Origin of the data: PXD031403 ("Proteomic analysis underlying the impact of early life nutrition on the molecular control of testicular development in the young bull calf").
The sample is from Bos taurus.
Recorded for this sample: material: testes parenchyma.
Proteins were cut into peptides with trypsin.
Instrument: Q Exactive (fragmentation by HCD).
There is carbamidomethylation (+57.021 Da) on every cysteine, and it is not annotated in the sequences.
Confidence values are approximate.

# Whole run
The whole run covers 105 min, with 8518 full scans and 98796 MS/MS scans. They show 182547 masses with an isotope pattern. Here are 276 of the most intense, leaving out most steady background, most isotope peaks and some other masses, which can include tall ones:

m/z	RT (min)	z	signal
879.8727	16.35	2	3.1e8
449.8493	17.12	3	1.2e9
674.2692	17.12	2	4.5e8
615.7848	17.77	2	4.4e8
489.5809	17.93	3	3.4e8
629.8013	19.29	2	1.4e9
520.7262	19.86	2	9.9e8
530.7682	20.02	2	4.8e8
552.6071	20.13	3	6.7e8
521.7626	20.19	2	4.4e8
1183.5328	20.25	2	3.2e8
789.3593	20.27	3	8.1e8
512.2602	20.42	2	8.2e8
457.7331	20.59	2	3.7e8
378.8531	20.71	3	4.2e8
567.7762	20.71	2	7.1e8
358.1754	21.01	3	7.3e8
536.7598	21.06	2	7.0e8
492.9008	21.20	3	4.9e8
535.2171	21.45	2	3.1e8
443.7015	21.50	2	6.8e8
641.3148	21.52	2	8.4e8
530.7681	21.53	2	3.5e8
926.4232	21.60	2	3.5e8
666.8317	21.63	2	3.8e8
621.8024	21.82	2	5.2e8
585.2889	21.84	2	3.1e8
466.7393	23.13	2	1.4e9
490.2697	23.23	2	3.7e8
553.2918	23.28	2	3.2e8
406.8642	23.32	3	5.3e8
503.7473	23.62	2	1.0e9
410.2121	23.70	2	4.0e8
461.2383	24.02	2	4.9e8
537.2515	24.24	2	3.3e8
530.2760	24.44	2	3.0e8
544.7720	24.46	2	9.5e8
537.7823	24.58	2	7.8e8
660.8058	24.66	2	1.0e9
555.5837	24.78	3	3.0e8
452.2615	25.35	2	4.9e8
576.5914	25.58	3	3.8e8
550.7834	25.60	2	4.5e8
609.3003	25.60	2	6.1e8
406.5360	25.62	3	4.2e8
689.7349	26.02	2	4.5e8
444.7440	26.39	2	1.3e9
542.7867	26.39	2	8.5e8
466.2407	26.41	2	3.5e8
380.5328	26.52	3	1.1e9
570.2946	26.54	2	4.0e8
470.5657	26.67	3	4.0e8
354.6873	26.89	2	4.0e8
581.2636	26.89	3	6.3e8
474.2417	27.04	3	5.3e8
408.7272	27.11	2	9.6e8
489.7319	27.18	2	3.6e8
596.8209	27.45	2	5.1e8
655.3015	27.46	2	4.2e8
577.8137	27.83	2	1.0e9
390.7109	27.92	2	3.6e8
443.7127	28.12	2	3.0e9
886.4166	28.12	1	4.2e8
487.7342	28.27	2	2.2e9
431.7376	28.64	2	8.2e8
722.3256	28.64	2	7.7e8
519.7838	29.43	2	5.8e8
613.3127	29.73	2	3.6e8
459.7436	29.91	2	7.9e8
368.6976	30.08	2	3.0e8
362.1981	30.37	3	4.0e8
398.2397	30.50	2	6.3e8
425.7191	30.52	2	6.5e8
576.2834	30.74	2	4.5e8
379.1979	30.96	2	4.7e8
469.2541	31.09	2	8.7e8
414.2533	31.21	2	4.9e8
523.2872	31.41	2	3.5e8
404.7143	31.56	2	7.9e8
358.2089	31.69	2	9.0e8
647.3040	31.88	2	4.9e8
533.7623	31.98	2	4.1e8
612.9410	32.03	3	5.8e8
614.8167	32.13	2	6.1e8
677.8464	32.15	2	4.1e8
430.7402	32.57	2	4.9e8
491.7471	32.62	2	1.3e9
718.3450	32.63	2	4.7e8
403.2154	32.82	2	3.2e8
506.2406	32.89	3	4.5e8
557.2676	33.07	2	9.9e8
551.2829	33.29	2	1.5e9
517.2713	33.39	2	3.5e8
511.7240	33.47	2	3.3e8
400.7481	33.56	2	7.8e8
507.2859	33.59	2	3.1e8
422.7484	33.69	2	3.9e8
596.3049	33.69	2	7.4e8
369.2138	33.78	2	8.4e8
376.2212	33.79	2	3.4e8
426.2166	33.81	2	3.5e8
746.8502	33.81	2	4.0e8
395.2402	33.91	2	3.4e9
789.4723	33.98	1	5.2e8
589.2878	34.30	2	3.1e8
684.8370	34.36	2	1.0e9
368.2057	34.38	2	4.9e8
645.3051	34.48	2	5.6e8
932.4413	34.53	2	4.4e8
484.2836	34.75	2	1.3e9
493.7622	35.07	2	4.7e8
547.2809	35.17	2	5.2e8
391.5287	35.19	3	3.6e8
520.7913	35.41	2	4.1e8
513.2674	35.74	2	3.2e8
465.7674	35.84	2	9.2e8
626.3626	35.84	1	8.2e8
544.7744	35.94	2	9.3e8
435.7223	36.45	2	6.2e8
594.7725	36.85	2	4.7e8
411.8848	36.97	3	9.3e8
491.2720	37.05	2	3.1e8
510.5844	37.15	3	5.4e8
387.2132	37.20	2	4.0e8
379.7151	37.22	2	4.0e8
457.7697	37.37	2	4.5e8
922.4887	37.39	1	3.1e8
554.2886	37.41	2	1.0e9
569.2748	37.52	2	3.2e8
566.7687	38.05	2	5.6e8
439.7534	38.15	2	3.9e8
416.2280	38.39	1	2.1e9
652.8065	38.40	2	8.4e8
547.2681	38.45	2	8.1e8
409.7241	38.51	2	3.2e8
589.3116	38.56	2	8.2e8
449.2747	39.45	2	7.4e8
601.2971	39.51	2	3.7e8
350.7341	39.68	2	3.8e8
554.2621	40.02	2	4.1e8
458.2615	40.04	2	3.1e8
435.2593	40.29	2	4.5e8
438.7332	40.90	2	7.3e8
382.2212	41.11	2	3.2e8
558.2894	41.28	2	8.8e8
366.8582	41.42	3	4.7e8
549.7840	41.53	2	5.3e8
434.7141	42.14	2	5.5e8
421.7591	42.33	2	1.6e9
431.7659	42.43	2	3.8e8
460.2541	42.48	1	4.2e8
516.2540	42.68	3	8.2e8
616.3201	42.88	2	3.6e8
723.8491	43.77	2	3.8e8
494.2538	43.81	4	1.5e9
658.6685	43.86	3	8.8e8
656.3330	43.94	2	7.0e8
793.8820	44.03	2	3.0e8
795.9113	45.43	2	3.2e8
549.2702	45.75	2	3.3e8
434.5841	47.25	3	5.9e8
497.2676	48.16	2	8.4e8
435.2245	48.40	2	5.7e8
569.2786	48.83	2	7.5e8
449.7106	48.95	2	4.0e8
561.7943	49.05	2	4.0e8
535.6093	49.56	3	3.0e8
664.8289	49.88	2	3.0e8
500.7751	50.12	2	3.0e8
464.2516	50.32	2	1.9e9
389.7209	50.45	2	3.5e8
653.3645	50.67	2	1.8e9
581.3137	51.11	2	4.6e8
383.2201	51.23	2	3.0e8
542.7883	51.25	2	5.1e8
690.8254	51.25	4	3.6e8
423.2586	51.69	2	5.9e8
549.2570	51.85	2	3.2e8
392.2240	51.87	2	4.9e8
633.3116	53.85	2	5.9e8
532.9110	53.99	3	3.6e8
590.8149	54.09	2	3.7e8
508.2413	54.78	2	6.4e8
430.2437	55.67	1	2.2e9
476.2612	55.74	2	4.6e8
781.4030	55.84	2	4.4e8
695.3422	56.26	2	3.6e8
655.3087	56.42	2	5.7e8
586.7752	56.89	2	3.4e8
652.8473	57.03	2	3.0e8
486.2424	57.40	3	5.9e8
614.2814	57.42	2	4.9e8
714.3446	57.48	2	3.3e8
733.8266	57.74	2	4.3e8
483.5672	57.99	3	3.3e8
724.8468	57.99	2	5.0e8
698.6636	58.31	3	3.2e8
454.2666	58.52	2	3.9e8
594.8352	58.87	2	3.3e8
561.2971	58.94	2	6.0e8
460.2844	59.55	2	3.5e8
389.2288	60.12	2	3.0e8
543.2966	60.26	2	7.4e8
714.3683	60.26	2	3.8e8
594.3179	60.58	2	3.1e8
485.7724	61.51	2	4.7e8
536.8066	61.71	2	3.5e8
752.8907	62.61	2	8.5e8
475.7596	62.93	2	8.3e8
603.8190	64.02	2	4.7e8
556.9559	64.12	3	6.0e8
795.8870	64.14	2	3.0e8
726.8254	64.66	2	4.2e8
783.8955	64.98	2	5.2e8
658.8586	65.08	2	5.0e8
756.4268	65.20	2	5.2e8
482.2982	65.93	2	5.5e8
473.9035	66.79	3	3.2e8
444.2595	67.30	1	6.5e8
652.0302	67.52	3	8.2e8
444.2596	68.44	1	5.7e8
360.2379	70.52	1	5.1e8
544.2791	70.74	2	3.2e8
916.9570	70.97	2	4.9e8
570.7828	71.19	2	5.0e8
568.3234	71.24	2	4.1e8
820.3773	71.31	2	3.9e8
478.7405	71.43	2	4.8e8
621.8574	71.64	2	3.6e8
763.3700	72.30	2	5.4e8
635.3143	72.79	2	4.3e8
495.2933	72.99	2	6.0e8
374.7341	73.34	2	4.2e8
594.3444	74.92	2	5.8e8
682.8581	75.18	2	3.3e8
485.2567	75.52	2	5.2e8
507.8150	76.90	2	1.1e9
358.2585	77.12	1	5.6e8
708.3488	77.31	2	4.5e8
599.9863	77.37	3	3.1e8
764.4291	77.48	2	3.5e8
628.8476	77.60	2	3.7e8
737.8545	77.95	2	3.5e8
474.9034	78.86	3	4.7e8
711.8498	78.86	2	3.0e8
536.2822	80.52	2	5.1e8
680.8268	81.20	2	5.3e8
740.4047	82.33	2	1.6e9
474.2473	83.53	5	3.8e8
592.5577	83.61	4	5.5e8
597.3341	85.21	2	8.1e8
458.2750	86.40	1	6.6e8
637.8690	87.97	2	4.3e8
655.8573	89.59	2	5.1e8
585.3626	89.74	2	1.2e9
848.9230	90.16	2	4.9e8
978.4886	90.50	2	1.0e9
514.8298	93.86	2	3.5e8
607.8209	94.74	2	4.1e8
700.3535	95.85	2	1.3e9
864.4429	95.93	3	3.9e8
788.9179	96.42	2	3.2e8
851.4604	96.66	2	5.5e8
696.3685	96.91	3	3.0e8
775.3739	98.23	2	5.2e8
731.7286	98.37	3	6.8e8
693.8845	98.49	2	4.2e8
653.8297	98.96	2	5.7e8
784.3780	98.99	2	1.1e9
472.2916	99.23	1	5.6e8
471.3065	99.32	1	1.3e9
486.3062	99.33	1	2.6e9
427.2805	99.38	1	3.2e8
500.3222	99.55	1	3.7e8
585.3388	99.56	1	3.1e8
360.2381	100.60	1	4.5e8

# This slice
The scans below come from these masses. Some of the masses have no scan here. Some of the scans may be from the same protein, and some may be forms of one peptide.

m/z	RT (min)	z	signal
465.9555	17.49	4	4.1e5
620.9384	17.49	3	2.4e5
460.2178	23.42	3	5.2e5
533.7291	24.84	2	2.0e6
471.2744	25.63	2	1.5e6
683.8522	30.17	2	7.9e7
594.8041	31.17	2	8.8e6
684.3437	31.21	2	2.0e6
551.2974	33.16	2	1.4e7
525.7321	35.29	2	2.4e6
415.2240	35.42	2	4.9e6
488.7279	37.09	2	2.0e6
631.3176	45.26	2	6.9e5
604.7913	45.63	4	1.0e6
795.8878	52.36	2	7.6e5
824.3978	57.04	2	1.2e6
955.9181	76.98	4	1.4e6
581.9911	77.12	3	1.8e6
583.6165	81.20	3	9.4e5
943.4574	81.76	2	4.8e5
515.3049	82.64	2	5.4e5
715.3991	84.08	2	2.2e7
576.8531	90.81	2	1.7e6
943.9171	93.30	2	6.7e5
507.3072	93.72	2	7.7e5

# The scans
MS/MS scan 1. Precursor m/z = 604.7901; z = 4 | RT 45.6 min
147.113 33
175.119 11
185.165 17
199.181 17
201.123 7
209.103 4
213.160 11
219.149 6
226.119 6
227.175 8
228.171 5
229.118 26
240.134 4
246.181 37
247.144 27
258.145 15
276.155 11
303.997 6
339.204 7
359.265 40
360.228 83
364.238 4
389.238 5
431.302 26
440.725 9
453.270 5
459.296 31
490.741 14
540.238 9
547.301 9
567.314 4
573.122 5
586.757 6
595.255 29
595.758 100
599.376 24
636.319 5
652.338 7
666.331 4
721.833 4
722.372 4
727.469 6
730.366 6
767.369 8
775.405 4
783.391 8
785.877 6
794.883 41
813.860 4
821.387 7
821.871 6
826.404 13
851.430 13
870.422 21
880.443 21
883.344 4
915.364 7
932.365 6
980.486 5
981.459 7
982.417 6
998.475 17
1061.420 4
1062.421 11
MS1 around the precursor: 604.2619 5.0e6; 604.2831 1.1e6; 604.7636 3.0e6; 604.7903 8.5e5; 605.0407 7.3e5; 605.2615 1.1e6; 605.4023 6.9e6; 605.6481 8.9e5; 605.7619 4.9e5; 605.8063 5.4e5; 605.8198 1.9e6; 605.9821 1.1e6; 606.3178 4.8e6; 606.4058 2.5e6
Annotation:
- y1+, 147.113
- b2+, 209.103
- y2-H2O+, 228.171
- y2+, 246.181
- y8++, 440.725
- b5+, 547.301
- y6+, 652.338
- y7+, 767.369
- b7+, 775.405
- y16++, 821.387
- y8+, 880.443
What it could be:
  AHPLQLDPSSDSSNSIDGPDHVK, 0.90
Source protein: Trafficking protein particle complex subunit 8 (TRAPPC8, A0A3Q1N5L8)

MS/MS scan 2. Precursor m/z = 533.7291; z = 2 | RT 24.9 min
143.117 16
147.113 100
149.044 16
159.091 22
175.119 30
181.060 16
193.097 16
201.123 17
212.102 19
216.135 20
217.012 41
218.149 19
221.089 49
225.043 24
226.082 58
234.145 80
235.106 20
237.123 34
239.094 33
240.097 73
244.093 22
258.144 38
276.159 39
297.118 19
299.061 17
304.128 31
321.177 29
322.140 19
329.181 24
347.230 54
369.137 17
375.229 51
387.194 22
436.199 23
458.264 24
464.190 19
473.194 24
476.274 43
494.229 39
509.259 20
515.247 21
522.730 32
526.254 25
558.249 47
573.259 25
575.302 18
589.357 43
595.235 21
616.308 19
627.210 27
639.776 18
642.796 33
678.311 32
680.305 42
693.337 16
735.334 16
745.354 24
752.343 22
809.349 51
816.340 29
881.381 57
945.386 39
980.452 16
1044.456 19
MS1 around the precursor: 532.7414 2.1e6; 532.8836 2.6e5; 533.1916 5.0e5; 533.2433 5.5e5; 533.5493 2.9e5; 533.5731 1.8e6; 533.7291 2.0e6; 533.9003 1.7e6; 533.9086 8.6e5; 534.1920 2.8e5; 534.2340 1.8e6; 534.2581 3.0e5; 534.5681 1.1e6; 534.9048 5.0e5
Annotation:
- y1+, 147.113
- imm W, 159.091
- y2-NH3+, 201.123
- y2+, 218.149
- b2-H2O+, 240.097
- y3-H2O+, 329.181
- b3-H2O+, 369.137
- y4+, 494.229
- y5-CH4SO+, 616.308
- y5+, 680.305
- y6-CH4SO+, 745.354
- y6+, 809.349
What it could be:
  EQEWM(ox)EAK, 0.99
Source protein: procollagen-proline 3-dioxygenase (P3H3, A0AAA9T1J2)
Likely interfering peptide: YGTYAVENEHM(ox)NR, 3+, precursor 533.90. Ions: y1+ 175.119, b3+ 322.140, y3+ 436.199, y4+ 573.259, y6+ 816.340, y7+ 945.386, y8+ 1044.456

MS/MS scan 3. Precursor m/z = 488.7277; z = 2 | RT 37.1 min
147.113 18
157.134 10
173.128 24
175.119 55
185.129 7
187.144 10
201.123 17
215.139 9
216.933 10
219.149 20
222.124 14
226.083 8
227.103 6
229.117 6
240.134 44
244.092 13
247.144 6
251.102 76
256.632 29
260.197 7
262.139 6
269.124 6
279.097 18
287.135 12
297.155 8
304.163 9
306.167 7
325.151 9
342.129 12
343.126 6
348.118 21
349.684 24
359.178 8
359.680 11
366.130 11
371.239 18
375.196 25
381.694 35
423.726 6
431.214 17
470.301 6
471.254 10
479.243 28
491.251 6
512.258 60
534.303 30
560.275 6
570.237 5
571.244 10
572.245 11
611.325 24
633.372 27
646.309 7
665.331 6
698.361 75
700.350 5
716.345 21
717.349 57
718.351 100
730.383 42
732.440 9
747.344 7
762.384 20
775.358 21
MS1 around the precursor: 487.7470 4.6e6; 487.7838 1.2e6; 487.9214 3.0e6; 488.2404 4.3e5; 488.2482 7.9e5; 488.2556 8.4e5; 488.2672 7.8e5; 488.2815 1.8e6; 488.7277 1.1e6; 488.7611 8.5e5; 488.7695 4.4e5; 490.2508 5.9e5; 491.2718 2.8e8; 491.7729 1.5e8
Annotation:
- y1+, 175.119
- a2+, 251.102
- y4++, 256.632
- b2+, 279.097
- y2-NH3+, 287.135
- y2+, 304.163
- y5++, 306.167
- b3-H2O+, 348.118
- y6++, 349.684
- b3+, 366.130
- y3+, 375.196
- y7++, 431.214
- y4+, 512.258
- y5+, 611.325
- y6+, 698.361
What it could be:
  DYSVHAER, 0.99
Source protein: Protein canopy homolog 4 (CNPY4, Q3SWX1)

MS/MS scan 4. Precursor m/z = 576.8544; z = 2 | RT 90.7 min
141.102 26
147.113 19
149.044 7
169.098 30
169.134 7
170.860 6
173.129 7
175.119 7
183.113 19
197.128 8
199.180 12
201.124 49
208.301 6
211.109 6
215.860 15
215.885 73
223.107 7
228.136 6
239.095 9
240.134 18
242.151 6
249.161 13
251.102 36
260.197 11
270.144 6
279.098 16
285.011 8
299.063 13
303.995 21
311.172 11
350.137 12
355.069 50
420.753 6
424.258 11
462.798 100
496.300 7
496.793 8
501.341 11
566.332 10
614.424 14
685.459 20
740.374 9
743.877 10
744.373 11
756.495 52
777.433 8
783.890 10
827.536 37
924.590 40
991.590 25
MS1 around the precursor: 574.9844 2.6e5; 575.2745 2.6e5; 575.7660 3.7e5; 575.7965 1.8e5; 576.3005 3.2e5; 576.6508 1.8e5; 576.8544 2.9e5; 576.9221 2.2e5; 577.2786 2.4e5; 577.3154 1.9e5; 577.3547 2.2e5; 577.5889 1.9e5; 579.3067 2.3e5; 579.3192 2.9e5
Annotation:
- y1+, 147.113
- a2+, 201.124
- b2-H2O+, 211.109
- int(PAA), 240.134
- int(AAV), 242.151
- y2+, 260.197
- int(PAAA), 311.172
- int(PAAAL), 424.258
- y10++, 462.798
- y5+, 501.341
- y6+, 614.424
- y7+, 685.459
- y8+, 756.495
- y9+, 827.536
- y10+, 924.590
What it could be:
  EVPAAALAAVLK, 0.99
Source protein: Deoxyhypusine synthase (DHPS, Q6EWQ6)

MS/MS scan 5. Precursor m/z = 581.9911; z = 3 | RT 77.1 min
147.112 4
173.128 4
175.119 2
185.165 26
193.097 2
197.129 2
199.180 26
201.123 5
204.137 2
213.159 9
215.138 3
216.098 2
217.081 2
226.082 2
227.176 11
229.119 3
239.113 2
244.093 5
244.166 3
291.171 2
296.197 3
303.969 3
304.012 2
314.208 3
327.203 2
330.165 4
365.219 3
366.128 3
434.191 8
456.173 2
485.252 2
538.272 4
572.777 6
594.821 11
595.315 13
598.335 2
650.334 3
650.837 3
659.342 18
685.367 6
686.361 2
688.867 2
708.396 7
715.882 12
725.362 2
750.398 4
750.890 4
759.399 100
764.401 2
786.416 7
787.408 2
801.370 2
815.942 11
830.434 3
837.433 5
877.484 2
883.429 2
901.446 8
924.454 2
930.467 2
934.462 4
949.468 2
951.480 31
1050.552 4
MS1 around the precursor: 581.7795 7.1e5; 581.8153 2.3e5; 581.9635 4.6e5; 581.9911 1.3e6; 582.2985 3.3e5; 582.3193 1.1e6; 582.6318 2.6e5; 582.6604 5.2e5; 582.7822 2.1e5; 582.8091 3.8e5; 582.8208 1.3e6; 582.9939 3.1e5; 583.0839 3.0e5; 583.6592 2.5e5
Annotation:
- int(LS-CO), 173.128
- y1+, 175.119
- a2+, 199.180
- int(LS), 201.123
- b2+, 227.176
- b3-H2O+, 296.197
- b3+, 314.208
- int(SLE), 330.165
- y9++, 538.272
- y10++, 594.821
- y11-H2O++, 650.334
- y11-H2O++ isotope, 650.837
- y11++, 659.342
- y12++, 715.882
- y13-H2O++, 750.398
- y13-NH3++, 750.890
- y13++, 759.399
- y14++, 815.942
- y8-NH3+, 930.467
What it could be:
  LLSLELQEELSRTGR, 0.99
Source protein: Protein canopy homolog 4 (CNPY4, Q3SWX1)
Likely interfering peptide: GGFDTSLFYR, 2+, precursor 581.78. Ions: y3+ 485.252, y4+ 598.335, y5+ 685.367, y6+ 786.416, y7+ 901.446

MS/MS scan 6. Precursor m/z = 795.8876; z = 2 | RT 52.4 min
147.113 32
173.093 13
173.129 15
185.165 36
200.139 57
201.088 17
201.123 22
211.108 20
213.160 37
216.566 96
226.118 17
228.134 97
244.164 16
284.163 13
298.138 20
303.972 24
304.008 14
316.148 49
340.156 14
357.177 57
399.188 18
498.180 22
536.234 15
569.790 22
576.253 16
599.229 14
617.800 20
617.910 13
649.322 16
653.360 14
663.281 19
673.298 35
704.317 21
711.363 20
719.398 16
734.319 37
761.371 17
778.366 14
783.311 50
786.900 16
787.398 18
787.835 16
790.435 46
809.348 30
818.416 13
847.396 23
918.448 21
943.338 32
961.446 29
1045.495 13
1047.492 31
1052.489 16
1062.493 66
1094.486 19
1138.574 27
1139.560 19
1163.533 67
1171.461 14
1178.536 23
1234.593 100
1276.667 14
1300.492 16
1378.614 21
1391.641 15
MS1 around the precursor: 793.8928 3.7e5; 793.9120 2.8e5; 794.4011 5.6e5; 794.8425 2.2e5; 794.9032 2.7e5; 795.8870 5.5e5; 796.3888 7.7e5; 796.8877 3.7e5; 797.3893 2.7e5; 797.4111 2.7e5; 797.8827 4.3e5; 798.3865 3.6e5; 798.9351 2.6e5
Annotation:
- y1+, 147.113
- a2+, 185.165
- b2+, 213.160
- y5+, 576.253
- y6+, 704.317
- y8+, 918.448
- y9+, 1047.492
- y10+, 1178.536
- y12+, 1378.614
What it could be:
  LVAEMETLQEENGK, 0.90
Source protein: Protein KASH5 (KASH5, Q2T9R2)

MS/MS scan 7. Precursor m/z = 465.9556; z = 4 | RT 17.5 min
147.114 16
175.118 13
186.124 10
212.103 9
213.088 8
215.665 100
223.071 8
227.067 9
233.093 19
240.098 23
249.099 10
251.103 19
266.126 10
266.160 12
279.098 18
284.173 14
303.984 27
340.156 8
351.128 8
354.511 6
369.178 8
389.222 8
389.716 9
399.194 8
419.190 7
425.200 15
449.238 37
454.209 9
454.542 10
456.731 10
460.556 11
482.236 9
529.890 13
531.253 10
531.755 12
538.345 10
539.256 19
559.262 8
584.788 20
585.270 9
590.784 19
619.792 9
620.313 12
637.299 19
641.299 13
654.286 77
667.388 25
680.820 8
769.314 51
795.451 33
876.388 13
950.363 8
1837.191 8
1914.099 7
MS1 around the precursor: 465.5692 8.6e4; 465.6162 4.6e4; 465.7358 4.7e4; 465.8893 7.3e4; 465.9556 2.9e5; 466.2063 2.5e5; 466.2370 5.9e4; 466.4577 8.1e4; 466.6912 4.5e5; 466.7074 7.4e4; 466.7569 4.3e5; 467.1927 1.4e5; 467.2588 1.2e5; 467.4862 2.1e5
Annotation:
- y1+, 147.114
- b2-H2O+, 240.098
- y2-H2O+, 266.160
- y2+, 284.173
- y9+++, 354.511
- y3+, 399.194
- y11+++, 425.200
- y12+++, 454.209
- y12+++ isotope, 454.542
- y9++, 531.253
- y9++ isotope, 531.755
- y11++, 637.299
- y12++, 680.820
- y7+, 876.388
What it could be:
  EQQDSPDGKDSFQDHK, 0.90
Source protein: Alpha-2-antiplasmin (SERPINF2, P28800)

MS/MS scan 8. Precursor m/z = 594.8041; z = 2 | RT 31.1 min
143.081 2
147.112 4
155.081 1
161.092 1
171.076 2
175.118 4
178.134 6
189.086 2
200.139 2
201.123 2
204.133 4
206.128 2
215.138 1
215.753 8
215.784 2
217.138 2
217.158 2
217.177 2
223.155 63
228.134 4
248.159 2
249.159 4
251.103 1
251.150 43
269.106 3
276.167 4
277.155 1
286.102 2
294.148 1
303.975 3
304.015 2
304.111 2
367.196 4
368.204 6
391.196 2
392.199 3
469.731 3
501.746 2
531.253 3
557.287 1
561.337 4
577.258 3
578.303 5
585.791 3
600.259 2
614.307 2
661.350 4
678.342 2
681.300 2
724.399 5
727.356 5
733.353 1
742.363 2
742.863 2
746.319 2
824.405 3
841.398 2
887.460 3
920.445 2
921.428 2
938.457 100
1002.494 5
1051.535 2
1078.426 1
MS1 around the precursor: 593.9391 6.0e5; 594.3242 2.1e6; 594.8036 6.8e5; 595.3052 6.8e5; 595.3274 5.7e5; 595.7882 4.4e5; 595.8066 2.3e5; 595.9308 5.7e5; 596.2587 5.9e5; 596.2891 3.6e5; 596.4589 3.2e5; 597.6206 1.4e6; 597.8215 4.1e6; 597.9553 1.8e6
Annotation:
- y1+, 175.118
- a2+, 223.155
- int(YS), 251.103
- b2+, 251.150
- y2+, 276.167
- y8++, 469.731
- precursor-H2O++, 585.791
- y6+, 678.342
- y7+, 841.398
- y8-H2O+, 920.445
- y8-NH3+, 921.428
- y8+, 938.457
- y9+, 1051.535
What it could be:
  HIPYSVSETR, 0.99
Source protein: Protein canopy homolog 4 (CNPY4, Q3SWX1)

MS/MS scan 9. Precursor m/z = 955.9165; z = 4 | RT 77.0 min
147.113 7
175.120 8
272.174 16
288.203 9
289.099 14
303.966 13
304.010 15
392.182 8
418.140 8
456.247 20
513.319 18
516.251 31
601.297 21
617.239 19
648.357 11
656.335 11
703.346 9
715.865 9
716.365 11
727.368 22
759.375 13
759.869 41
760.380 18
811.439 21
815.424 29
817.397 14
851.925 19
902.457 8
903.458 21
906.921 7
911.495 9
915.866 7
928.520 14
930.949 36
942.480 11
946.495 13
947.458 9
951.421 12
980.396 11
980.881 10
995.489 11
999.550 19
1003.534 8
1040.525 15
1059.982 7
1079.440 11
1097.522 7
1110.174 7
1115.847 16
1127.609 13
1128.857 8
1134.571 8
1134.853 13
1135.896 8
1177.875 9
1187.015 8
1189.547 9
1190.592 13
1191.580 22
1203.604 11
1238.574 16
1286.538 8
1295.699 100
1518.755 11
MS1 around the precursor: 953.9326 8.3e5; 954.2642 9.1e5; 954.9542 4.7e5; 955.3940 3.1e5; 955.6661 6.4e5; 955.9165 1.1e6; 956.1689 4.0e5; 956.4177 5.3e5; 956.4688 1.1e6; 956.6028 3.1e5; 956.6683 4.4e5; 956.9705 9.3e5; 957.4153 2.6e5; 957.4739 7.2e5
Annotation:
- y1+, 175.120
- b3+, 289.099
- b4+, 418.140
- y8++, 456.247
- y5+, 656.335
- y13++, 715.865
- y13++ isotope, 716.365
- y6+, 727.368
- y16++, 851.925
- y17++, 902.457
- y8+, 911.495
- b16++, 915.866
- y18++, 930.949
- precursor-NH3++++, 951.421
- b17++, 980.396
- y19++, 995.489
- y9+, 1040.525
- y20++, 1059.982
- b20-NH3++, 1079.440
- y30+++, 1115.847
- y31+++, 1134.853
- y32+++, 1177.875
- y10+, 1203.604
What it could be:
  AGCEGPEEQEREAEEEEGTGSQGGLYEAIAGHWTR isolated at M+1, 0.90
Source protein: procollagen-proline 3-dioxygenase (P3H3, A0AAA9T1J2)

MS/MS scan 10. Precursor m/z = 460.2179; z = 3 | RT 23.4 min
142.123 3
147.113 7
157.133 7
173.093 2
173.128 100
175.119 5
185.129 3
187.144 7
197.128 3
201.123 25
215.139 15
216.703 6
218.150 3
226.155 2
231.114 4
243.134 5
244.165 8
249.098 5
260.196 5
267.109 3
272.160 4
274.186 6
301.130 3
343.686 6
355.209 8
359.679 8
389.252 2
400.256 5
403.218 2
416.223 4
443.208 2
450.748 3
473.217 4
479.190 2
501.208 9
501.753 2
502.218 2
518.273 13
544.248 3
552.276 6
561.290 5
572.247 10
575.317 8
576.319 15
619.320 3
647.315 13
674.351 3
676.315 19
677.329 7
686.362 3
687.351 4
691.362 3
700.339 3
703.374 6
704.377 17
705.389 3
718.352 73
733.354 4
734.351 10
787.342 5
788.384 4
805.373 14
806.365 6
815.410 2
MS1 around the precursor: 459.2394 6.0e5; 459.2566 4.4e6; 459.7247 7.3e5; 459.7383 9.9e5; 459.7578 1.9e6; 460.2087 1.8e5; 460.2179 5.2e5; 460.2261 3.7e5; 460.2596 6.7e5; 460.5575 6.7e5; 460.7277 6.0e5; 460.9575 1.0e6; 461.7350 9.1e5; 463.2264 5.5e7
Annotation:
- y1+, 147.113
- y2-H2O+, 226.155
- y2+, 244.165
What it could be:
  IQHNNDYSYPK, 0.60
Source protein: Trafficking protein particle complex subunit 8 (TRAPPC8, A0A3Q1N5L8), if the peptide is right

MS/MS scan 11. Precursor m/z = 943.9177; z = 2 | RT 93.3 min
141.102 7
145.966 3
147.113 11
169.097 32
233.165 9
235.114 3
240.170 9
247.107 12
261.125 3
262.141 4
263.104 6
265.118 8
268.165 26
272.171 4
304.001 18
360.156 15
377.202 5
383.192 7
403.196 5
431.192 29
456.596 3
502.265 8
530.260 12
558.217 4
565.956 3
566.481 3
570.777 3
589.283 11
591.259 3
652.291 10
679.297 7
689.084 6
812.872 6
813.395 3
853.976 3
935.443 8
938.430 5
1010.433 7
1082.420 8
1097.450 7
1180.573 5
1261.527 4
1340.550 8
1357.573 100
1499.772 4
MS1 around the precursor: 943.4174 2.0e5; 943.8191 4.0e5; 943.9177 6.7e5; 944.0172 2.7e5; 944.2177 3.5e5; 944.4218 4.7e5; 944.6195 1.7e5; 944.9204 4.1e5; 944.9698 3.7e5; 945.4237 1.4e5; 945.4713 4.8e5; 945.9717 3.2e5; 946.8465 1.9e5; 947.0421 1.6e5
Annotation:
- int(PA-CO), 141.102
- y1+, 147.113
- int(PA), 169.097
- int(PY), 261.125
- b2+, 263.104
- int(PAV), 268.165
- b3+, 360.156
- a4+, 403.196
- b4+, 431.192
- a5+, 502.265
- b5+, 530.260
- int(PYSGW), 591.259
- y5+, 652.291
- y11++, 679.297
- y14++, 812.872
- y8+, 1010.433
- y9+, 1097.450
- y11-NH3+, 1340.550
- y11+, 1357.573
What it could be:
  DFPAVPYSGWDFNDEK, 0.98
Source protein: Alpha-amylase (AMY2A, Q3MHH8)

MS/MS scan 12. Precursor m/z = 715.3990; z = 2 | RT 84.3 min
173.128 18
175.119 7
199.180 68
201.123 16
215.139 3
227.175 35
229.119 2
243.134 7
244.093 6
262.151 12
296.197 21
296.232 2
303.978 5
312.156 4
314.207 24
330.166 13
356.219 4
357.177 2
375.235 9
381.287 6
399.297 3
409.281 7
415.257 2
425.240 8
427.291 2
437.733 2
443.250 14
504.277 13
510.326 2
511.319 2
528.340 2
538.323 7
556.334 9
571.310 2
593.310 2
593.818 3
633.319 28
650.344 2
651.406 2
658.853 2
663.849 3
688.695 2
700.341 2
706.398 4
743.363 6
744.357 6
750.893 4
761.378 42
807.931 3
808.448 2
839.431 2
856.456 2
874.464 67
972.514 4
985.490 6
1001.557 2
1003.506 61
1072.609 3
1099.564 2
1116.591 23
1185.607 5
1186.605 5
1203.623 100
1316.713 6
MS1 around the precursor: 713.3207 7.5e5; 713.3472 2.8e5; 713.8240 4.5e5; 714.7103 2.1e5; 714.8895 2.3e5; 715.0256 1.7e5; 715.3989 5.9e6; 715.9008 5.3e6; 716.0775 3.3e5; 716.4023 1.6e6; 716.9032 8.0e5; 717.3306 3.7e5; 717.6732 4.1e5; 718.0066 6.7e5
Compared with scan 5, the neutral mass is about 314.17 Da lighter. The peaks in common include that scan's b2+, b3+ and y1+. Shifted by that mass, divided by the ion's charge: scan 5's y10++ to 437.733 (y7++ here), y14++ to 658.853 (y11++ here).
Annotation:
- int(LS-CO), 173.128
- y1+, 175.119
- a2+, 199.180
- int(LS), 201.123
- int(LE-CO), 215.139
- b2+, 227.175
- int(LE), 243.134
- y2+, 262.151
- b3-H2O+, 296.197
- int(SLE-H2O), 312.156
- b3+, 314.207
- int(SLE), 330.166
- int(LEL), 356.219
- y3+, 375.235
- a4+, 399.297
- b4-H2O+, 409.281
- b4+, 427.291
- y7++, 437.733
- int(LSLE), 443.250
- y4+, 504.277
- a5+, 528.340
- b5-H2O+, 538.323
- b5+, 556.334
- y10-H2O++, 593.310
- y5+, 633.319
- y11-NH3++, 650.344
- b6-H2O+, 651.406
- y11++, 658.853
- precursor-H2O++, 706.398
- y6-H2O+, 743.363
- y6-NH3+, 744.357
- y6+, 761.378
- y7-H2O+, 856.456
- y7+, 874.464
- y8-H2O+, 985.490
- y8+, 1003.506
- y9-NH3+, 1099.564
- y9+, 1116.591
- y10-H2O+, 1185.607
- y10-NH3+, 1186.605
- y10+, 1203.623
- y11+, 1316.713
What it could be:
  LLSLELQEELSR, 0.99
Source protein: Protein canopy homolog 4 (CNPY4, Q3SWX1)

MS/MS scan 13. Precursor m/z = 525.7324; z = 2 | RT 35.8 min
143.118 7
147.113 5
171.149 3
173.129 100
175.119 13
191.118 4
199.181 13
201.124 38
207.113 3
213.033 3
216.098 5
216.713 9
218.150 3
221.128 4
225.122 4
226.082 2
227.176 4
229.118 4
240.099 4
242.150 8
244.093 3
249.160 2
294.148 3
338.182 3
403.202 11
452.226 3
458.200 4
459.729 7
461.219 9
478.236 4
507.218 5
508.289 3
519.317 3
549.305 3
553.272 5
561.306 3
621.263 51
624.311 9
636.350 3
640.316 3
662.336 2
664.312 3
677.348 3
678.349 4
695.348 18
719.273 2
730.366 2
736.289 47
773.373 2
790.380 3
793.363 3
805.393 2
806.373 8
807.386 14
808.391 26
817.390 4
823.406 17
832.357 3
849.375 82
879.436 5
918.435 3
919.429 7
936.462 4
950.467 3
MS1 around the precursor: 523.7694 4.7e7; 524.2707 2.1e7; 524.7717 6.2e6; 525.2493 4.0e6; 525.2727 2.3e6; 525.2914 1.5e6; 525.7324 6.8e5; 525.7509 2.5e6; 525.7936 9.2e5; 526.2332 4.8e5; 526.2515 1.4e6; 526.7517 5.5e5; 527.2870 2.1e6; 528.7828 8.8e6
Compared with scan 2, the neutral mass is about 15.99 Da lighter. The peaks in common include scan 2's y1+ and y2+. Moved by the same mass: that scan's y4+ to 478.236, y5+ to 664.312, y6+ to 793.363.
Annotation:
- y1+, 147.113
- y2-NH3+, 201.124
- y2+, 218.150
- b2-H2O+, 240.099
- y7++, 461.219
- y4+, 478.236
- y5+, 664.312
- y6+, 793.363
What it could be:
  EQEWMEAK, 0.90
Source protein: procollagen-proline 3-dioxygenase (P3H3, A0AAA9T1J2)
Likely interfering peptide: LLQAATNYR, 2+, precursor 525.29. Ions: y1+ 175.119, b2+ 227.176, y2+ 338.182, y3+ 452.226, y4+ 553.272, y5+ 624.311, y6+ 695.348, y7+ 823.406

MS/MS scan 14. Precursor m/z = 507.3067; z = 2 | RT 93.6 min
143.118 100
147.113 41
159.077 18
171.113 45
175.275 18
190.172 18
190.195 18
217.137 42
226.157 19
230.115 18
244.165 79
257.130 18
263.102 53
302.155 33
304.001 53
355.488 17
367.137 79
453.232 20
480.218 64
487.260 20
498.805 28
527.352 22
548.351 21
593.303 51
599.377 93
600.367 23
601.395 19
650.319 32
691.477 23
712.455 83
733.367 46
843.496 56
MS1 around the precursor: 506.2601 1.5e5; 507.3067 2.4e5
Annotation:
- a2+, 143.118
- y1+, 147.113
- b2+, 171.113
- y2-H2O+, 226.157
- y2+, 244.165
- b3+, 302.155
- int(MILE), 487.260
- y5+, 599.377
- y6+, 712.455
- y7+, 843.496
What it could be:
  GLMILELPK, 0.99
Source protein: Nucleoporin 88kDa (NUP88, Q3SZ56)

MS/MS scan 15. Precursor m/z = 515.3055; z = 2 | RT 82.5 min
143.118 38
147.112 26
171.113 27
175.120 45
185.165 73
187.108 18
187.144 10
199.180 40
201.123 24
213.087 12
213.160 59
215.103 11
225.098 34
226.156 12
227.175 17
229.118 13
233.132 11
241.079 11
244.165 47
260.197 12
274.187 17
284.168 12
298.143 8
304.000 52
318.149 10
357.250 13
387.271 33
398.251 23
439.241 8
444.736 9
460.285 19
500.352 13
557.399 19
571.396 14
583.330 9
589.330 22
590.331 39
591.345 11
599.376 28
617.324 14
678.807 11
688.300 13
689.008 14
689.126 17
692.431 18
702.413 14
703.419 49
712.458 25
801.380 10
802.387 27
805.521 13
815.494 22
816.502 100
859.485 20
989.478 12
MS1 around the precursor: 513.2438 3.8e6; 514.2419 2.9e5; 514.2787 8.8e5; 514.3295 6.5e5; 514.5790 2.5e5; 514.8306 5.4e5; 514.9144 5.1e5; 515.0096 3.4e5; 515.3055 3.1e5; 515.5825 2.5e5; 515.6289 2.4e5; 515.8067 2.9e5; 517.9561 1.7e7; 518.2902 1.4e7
Relative to scan 14, this peptide measures about 16.00 Da heavier. The peaks in common include scan 14's b2+, y1+, y2+, y5+ and y6+. Moved by the same mass: scan 14's b3+ to 318.149, y7+ to 859.485.
Annotation:
- a2+, 143.118
- y1+, 147.112
- b2+, 171.113
- y2-H2O+, 226.156
- y2+, 244.165
- b3+, 318.149
- y3+, 357.250
- y5+, 599.376
- y6+, 712.458
- y7+, 859.485
What it could be:
  GLM(ox)ILELPK, 0.99
Source protein: Nucleoporin 88kDa (NUP88, Q3SZ56)

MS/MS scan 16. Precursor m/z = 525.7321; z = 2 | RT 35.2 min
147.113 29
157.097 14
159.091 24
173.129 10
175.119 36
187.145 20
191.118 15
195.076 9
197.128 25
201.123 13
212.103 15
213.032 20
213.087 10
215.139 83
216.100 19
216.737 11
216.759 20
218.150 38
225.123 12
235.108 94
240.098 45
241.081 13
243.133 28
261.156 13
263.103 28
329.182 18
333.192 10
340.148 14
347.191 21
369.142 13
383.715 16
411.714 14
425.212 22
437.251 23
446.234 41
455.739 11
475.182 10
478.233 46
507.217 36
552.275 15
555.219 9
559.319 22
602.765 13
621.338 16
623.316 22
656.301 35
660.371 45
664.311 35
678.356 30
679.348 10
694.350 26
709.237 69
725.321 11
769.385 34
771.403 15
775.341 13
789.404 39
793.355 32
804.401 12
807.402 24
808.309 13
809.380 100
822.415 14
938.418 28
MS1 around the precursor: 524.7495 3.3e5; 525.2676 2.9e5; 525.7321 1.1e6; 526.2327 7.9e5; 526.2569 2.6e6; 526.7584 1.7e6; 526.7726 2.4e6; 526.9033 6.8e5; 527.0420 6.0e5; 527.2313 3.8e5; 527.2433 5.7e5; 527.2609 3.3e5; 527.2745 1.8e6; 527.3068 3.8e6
The same precursor as scan 13. Shared peaks include scan 13's y1+, y2+, y4+, y5+ and y6+.
Annotation:
- y1+, 147.113
- imm W, 159.091
- y2-NH3+, 201.123
- y2+, 218.150
- b2-H2O+, 240.098
- b2-NH3+, 241.081
- y3-H2O+, 329.182
- y3+, 347.191
- b3-H2O+, 369.142
- y4+, 478.233
- b4-H2O+, 555.219
- y5+, 664.311
- y6-H2O+, 775.341
- y6+, 793.355
What it could be:
  EQEWMEAK, 0.99
Source protein: procollagen-proline 3-dioxygenase (P3H3, A0AAA9T1J2)
Likely interfering peptide: LEDAADVYR, 2+, precursor 526.26. Ions: y1+ 175.119, b2+ 243.133, y3+ 437.251, y4+ 552.275, y5+ 623.316, y6+ 694.350, y7+ 809.380, y8+ 938.418

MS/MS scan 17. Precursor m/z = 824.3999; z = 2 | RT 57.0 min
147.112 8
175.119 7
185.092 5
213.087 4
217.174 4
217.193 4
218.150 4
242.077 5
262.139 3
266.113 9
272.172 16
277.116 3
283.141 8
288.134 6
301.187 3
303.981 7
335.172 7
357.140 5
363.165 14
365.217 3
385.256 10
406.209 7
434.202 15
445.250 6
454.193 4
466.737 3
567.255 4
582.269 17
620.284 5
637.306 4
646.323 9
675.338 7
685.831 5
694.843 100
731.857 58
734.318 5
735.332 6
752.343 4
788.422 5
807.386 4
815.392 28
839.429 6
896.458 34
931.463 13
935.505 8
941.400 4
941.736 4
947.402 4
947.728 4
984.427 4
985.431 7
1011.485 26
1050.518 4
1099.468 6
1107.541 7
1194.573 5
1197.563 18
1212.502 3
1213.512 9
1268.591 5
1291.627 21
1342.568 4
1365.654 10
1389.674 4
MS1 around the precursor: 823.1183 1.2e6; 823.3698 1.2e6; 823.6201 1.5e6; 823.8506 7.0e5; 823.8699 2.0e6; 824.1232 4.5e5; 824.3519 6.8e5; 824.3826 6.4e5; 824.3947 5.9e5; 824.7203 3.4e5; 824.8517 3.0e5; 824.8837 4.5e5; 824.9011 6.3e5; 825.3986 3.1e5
Annotation:
- y1+, 175.119
- b3-NH3+, 266.113
- y2+, 272.172
- b3+, 283.141
- b4-NH3+, 363.165
- y3+, 385.256
- b5-NH3+, 434.202
- int(PPAWD), 567.255
- b6-NH3+, 620.284
- b6+, 637.306
- y13++, 731.857
- b7-H2O+, 734.318
- precursor-H2O++, 815.392
- y7+, 839.429
- y8+, 896.458
- y9+, 1011.485
- y10+, 1197.563
- y11+, 1268.591
- y12+, 1365.654
What it could be:
  QGPPAWDGPNQDLPR, 0.99
Source protein: CUE domain-containing protein 2 (CUEDC2, Q3ZBN4)

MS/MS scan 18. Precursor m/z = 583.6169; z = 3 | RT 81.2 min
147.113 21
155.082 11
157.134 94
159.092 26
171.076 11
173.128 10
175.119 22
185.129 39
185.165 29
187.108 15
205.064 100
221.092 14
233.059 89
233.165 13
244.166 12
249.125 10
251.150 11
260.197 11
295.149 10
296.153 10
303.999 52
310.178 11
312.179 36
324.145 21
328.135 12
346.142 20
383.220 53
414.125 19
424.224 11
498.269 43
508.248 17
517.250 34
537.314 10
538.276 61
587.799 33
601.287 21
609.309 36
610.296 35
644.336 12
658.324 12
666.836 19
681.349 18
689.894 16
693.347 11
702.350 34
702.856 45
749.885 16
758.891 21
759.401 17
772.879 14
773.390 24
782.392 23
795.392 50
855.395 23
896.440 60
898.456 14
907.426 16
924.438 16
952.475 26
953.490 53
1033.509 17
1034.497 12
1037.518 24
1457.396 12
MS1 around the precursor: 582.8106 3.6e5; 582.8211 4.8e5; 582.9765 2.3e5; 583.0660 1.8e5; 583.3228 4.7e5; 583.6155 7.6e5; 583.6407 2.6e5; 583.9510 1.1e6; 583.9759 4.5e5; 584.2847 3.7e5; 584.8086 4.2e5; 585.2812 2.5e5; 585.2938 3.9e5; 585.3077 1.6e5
Annotation:
- imm W, 159.092
- y1+, 175.119
- y2-NH3+, 295.149
- y5-H2O++, 296.153
- y2+, 312.179
- y8-H2O++, 508.248
- y8++, 517.250
- y4+, 538.276
- y9-H2O++, 601.287
- y5+, 609.309
- y9++, 610.296
- y10-NH3++, 658.324
- y10++, 666.836
- y11-H2O++, 693.347
- y11++, 702.350
- y11++ isotope, 702.856
- y12-H2O++, 749.885
- y12++, 758.891
- y6+, 795.392
- y7+, 896.440
- y8+, 1033.509
What it could be:
  CALALWHTWAPEHR isolated at M+1, 0.90
Source protein: procollagen-proline 3-dioxygenase (P3H3, A0AAA9T1J2)

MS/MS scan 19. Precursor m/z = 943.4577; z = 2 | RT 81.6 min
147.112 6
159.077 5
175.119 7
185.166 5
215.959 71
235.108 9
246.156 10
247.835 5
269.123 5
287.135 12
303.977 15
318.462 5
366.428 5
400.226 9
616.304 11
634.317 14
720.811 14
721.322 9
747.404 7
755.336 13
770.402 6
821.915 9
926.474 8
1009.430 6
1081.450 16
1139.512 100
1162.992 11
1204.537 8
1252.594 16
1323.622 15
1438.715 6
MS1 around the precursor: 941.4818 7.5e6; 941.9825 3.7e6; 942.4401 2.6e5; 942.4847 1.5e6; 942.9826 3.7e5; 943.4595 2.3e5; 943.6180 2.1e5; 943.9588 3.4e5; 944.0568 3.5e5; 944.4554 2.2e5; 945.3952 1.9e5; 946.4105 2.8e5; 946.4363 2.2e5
Annotation:
- y1+, 175.119
- b2+, 235.108
- y2+, 246.156
- int(SQA-H2O), 269.123
- int(SQA), 287.135
- b6-H2O+, 616.304
- b6+, 634.317
- b7+, 747.404
- y7+, 755.336
- y10+, 1139.512
- y11+, 1252.594
- y12+, 1323.622
- b13+, 1438.715
What it could be:
  AYLSQALPTWGYSSDAR, 0.99
Source protein: F-box only protein 7 (FBXO7, Q2T9S7)

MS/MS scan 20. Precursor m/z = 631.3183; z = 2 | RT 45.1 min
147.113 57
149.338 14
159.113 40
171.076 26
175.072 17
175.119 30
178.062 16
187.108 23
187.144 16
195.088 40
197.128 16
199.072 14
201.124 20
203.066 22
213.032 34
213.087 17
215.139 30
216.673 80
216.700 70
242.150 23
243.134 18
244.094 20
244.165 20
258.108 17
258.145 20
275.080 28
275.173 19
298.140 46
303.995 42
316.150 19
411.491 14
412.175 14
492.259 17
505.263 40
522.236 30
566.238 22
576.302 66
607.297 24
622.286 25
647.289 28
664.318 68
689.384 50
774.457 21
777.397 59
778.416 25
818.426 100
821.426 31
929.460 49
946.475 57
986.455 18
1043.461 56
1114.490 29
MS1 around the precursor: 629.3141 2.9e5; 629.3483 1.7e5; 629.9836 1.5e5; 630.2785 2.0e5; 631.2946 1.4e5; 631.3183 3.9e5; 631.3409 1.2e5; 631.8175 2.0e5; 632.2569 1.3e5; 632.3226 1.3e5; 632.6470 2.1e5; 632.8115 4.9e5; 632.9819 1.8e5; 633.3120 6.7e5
Annotation:
- y1+, 147.113
- a2+, 175.072
- b2+, 203.066
- y2-NH3+, 258.145
- y2+, 275.173
- b3-H2O+, 298.140
- b3+, 316.150
- y4+, 505.263
- y5+, 576.302
- y6+, 689.384
- y7+, 818.426
- y8-NH3+, 929.460
- y8+, 946.475
What it could be:
  DSLQELATEQK, 0.99
Source protein: Nucleoporin 88kDa (NUP88, Q3SZ56)

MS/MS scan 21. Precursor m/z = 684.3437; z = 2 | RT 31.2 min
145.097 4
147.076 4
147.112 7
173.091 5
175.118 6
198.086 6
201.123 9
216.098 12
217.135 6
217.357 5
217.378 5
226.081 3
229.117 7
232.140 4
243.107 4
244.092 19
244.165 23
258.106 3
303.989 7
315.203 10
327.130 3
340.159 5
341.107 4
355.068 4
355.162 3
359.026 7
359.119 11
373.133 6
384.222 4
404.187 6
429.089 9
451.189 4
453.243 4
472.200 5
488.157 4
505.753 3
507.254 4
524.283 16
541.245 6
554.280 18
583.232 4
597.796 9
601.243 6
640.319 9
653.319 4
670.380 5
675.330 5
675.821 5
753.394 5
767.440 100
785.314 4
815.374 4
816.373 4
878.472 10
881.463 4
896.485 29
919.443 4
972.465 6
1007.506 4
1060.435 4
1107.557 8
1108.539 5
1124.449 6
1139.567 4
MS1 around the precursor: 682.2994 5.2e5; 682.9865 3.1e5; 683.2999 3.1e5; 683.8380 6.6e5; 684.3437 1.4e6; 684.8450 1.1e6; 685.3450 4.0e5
Annotation:
- y1+, 147.112
- a2+, 201.123
- int(N(deam)Q-CO), 216.098
- b2+, 229.117
- int(GGQ), 243.107
- int(N(deam)Q), 244.092
- y2+, 244.165
- int(QE), 258.106
- y3+, 315.203
- int(PGGQ), 340.159
- int(QEP), 355.162
- int(DN(deam)Q), 359.119
- int(N(deam)QE), 373.133
- y8++, 384.222
- int(PGGQI), 453.243
- b4+, 472.200
- int(DN(deam)QE), 488.157
- int(PGGQIA), 524.283
- b5-H2O+, 583.232
- b5+, 601.243
- y7+, 670.380
- precursor-H2O++, 675.330
- precursor-NH3++, 675.821
- y8+, 767.440
- y9-H2O+, 878.472
- y9+, 896.485
- y10-NH3+, 1007.506
- y11+, 1139.567
What it could be:
  LDN(deam)QEPGGQIAPK, 0.65
  LDNQ(deam)EPGGQIAPK, 0.35
Source protein: Alpha-2-antiplasmin (SERPINF2, P28800)

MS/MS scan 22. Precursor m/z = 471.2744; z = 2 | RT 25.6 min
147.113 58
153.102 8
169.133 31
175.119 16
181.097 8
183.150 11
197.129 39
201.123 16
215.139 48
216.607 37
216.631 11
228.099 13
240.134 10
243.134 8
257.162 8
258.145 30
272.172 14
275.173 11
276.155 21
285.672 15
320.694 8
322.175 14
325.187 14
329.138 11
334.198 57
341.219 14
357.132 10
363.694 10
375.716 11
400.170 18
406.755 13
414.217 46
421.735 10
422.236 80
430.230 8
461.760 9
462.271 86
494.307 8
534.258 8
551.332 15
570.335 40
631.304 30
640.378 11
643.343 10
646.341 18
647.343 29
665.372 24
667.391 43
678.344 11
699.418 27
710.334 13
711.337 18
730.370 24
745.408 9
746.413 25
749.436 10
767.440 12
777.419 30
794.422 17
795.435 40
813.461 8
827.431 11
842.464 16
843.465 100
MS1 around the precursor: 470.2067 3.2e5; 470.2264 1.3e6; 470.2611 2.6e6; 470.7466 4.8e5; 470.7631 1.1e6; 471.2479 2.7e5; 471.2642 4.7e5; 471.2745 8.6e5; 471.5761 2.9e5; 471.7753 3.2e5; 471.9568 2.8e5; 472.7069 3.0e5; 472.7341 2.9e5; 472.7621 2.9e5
Annotation:
- y1+, 147.113
- a2+, 215.139
- b2+, 243.134
- y2-H2O+, 258.145
- y2+, 276.155
- b6-NH3++, 325.187
- y7++, 406.755
- y4+, 430.230
- precursor-H2O++, 462.271
- b4-H2O+, 494.307
- b5-H2O+, 551.332
- y6+, 699.418
- a7+, 767.440
- b7-H2O+, 777.419
- b7+, 795.435
What it could be:
  ELLRGPEK, 0.98
Source protein: procollagen-proline 3-dioxygenase (P3H3, A0AAA9T1J2)

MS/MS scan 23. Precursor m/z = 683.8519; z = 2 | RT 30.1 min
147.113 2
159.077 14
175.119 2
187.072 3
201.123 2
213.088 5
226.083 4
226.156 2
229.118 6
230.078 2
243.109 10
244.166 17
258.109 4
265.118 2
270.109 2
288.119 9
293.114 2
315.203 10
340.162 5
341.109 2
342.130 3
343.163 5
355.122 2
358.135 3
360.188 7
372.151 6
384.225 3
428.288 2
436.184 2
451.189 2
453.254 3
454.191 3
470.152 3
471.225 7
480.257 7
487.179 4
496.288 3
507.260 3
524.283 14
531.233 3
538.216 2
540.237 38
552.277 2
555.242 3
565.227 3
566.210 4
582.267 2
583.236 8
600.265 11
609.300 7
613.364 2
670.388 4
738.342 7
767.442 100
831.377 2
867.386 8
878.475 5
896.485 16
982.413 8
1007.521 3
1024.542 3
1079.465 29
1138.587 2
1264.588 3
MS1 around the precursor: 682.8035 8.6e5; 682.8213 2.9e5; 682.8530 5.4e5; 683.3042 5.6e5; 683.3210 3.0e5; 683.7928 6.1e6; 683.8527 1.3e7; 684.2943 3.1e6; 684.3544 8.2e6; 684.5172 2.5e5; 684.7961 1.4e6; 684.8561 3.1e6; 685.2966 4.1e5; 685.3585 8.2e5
Annotation:
- y1+, 147.113
- a2+, 201.123
- y2-H2O+, 226.156
- b2+, 229.118
- int(DN), 230.078
- int(NQ), 243.109
- y2+, 244.166
- int(QE), 258.109
- y3+, 315.203
- int(PGGQ), 340.162
- b3+, 343.163
- int(DNQ), 358.135
- int(NQE), 372.151
- y8++, 384.225
- y4+, 428.288
- b4-NH3+, 454.191
- b4+, 471.225
- int(DNQE), 487.179
- int(PGGQIA), 524.283
- b5-NH3+, 583.236
- b5+, 600.265
- y6+, 613.364
- y7+, 670.388
- y8+, 767.442
- y9-H2O+, 878.475
- y9+, 896.485
- y10-NH3+, 1007.521
- y10+, 1024.542
- y11+, 1138.587
What it could be:
  LDNQEPGGQIAPK, 0.99
Source protein: Alpha-2-antiplasmin (SERPINF2, P28800)
Likely interfering peptide: TGEPDEEEGTFR, 2+, precursor 683.79. Ions: b2+ 159.077, y1+ 175.119, b3+ 288.119, y4+ 480.257, y5+ 609.300, y6+ 738.342, y7+ 867.386, y8+ 982.413, y9+ 1079.465

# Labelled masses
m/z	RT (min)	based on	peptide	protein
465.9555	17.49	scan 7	EQQDSPDGKDSFQDHK	SERPINF2
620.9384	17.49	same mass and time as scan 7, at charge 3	EQQDSPDGKDSFQDHK	SERPINF2
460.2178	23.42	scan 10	IQHNNDYSYPK (uncertain)	TRAPPC8, if the peptide is right
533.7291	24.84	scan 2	EQEWM(ox)EAK	P3H3
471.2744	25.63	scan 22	ELLRGPEK	P3H3
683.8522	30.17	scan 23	LDNQEPGGQIAPK	SERPINF2
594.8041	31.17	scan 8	HIPYSVSETR	CNPY4
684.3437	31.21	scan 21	LDN(deam)QEPGGQIAPK (site uncertain)	SERPINF2
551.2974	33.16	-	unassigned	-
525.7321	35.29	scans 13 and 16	EQEWMEAK	P3H3
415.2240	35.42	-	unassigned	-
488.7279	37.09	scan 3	DYSVHAER	CNPY4
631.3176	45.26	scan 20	DSLQELATEQK	NUP88
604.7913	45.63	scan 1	AHPLQLDPSSDSSNSIDGPDHVK	TRAPPC8
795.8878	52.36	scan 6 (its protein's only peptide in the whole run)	LVAEMETLQEENGK	KASH5 (rests on one peptide)
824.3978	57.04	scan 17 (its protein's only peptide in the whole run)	QGPPAWDGPNQDLPR	CUEDC2 (rests on one peptide)
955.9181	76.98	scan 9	AGCEGPEEQEREAEEEEGTGSQGGLYEAIAGHWTR isolated at M+1	P3H3
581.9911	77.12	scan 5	LLSLELQEELSRTGR	CNPY4
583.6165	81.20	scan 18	CALALWHTWAPEHR isolated at M+1	P3H3
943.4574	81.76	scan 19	AYLSQALPTWGYSSDAR	FBXO7
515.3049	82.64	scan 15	GLM(ox)ILELPK	NUP88
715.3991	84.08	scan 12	LLSLELQEELSR	CNPY4
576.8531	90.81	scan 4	EVPAAALAAVLK	DHPS
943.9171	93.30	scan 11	DFPAVPYSGWDFNDEK	AMY2A
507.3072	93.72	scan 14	GLMILELPK	NUP88

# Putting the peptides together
- Scans 2, 9, 13, 16, 18 and 22: 4 peptides of procollagen-proline 3-dioxygenase (P3H3, A0AAA9T1J2). These scans cover residues 247-281 and 685-714 of its 751 residues.
- Scans 3, 5, 8 and 12: 4 peptides of Protein canopy homolog 4 (CNPY4, Q3SWX1). These scans cover residues 42-56, 75-84 and 98-105 of its 239 residues.
- Scans 7, 21 and 23: 2 peptides of Alpha-2-antiplasmin (SERPINF2, P28800). These scans cover residues 53-65 and 447-462 of its 492 residues.
- Scans 14, 15 and 20: 2 peptides of Nucleoporin 88kDa (NUP88, Q3SZ56). These scans cover residues 131-139 and 437-447 of its 742 residues.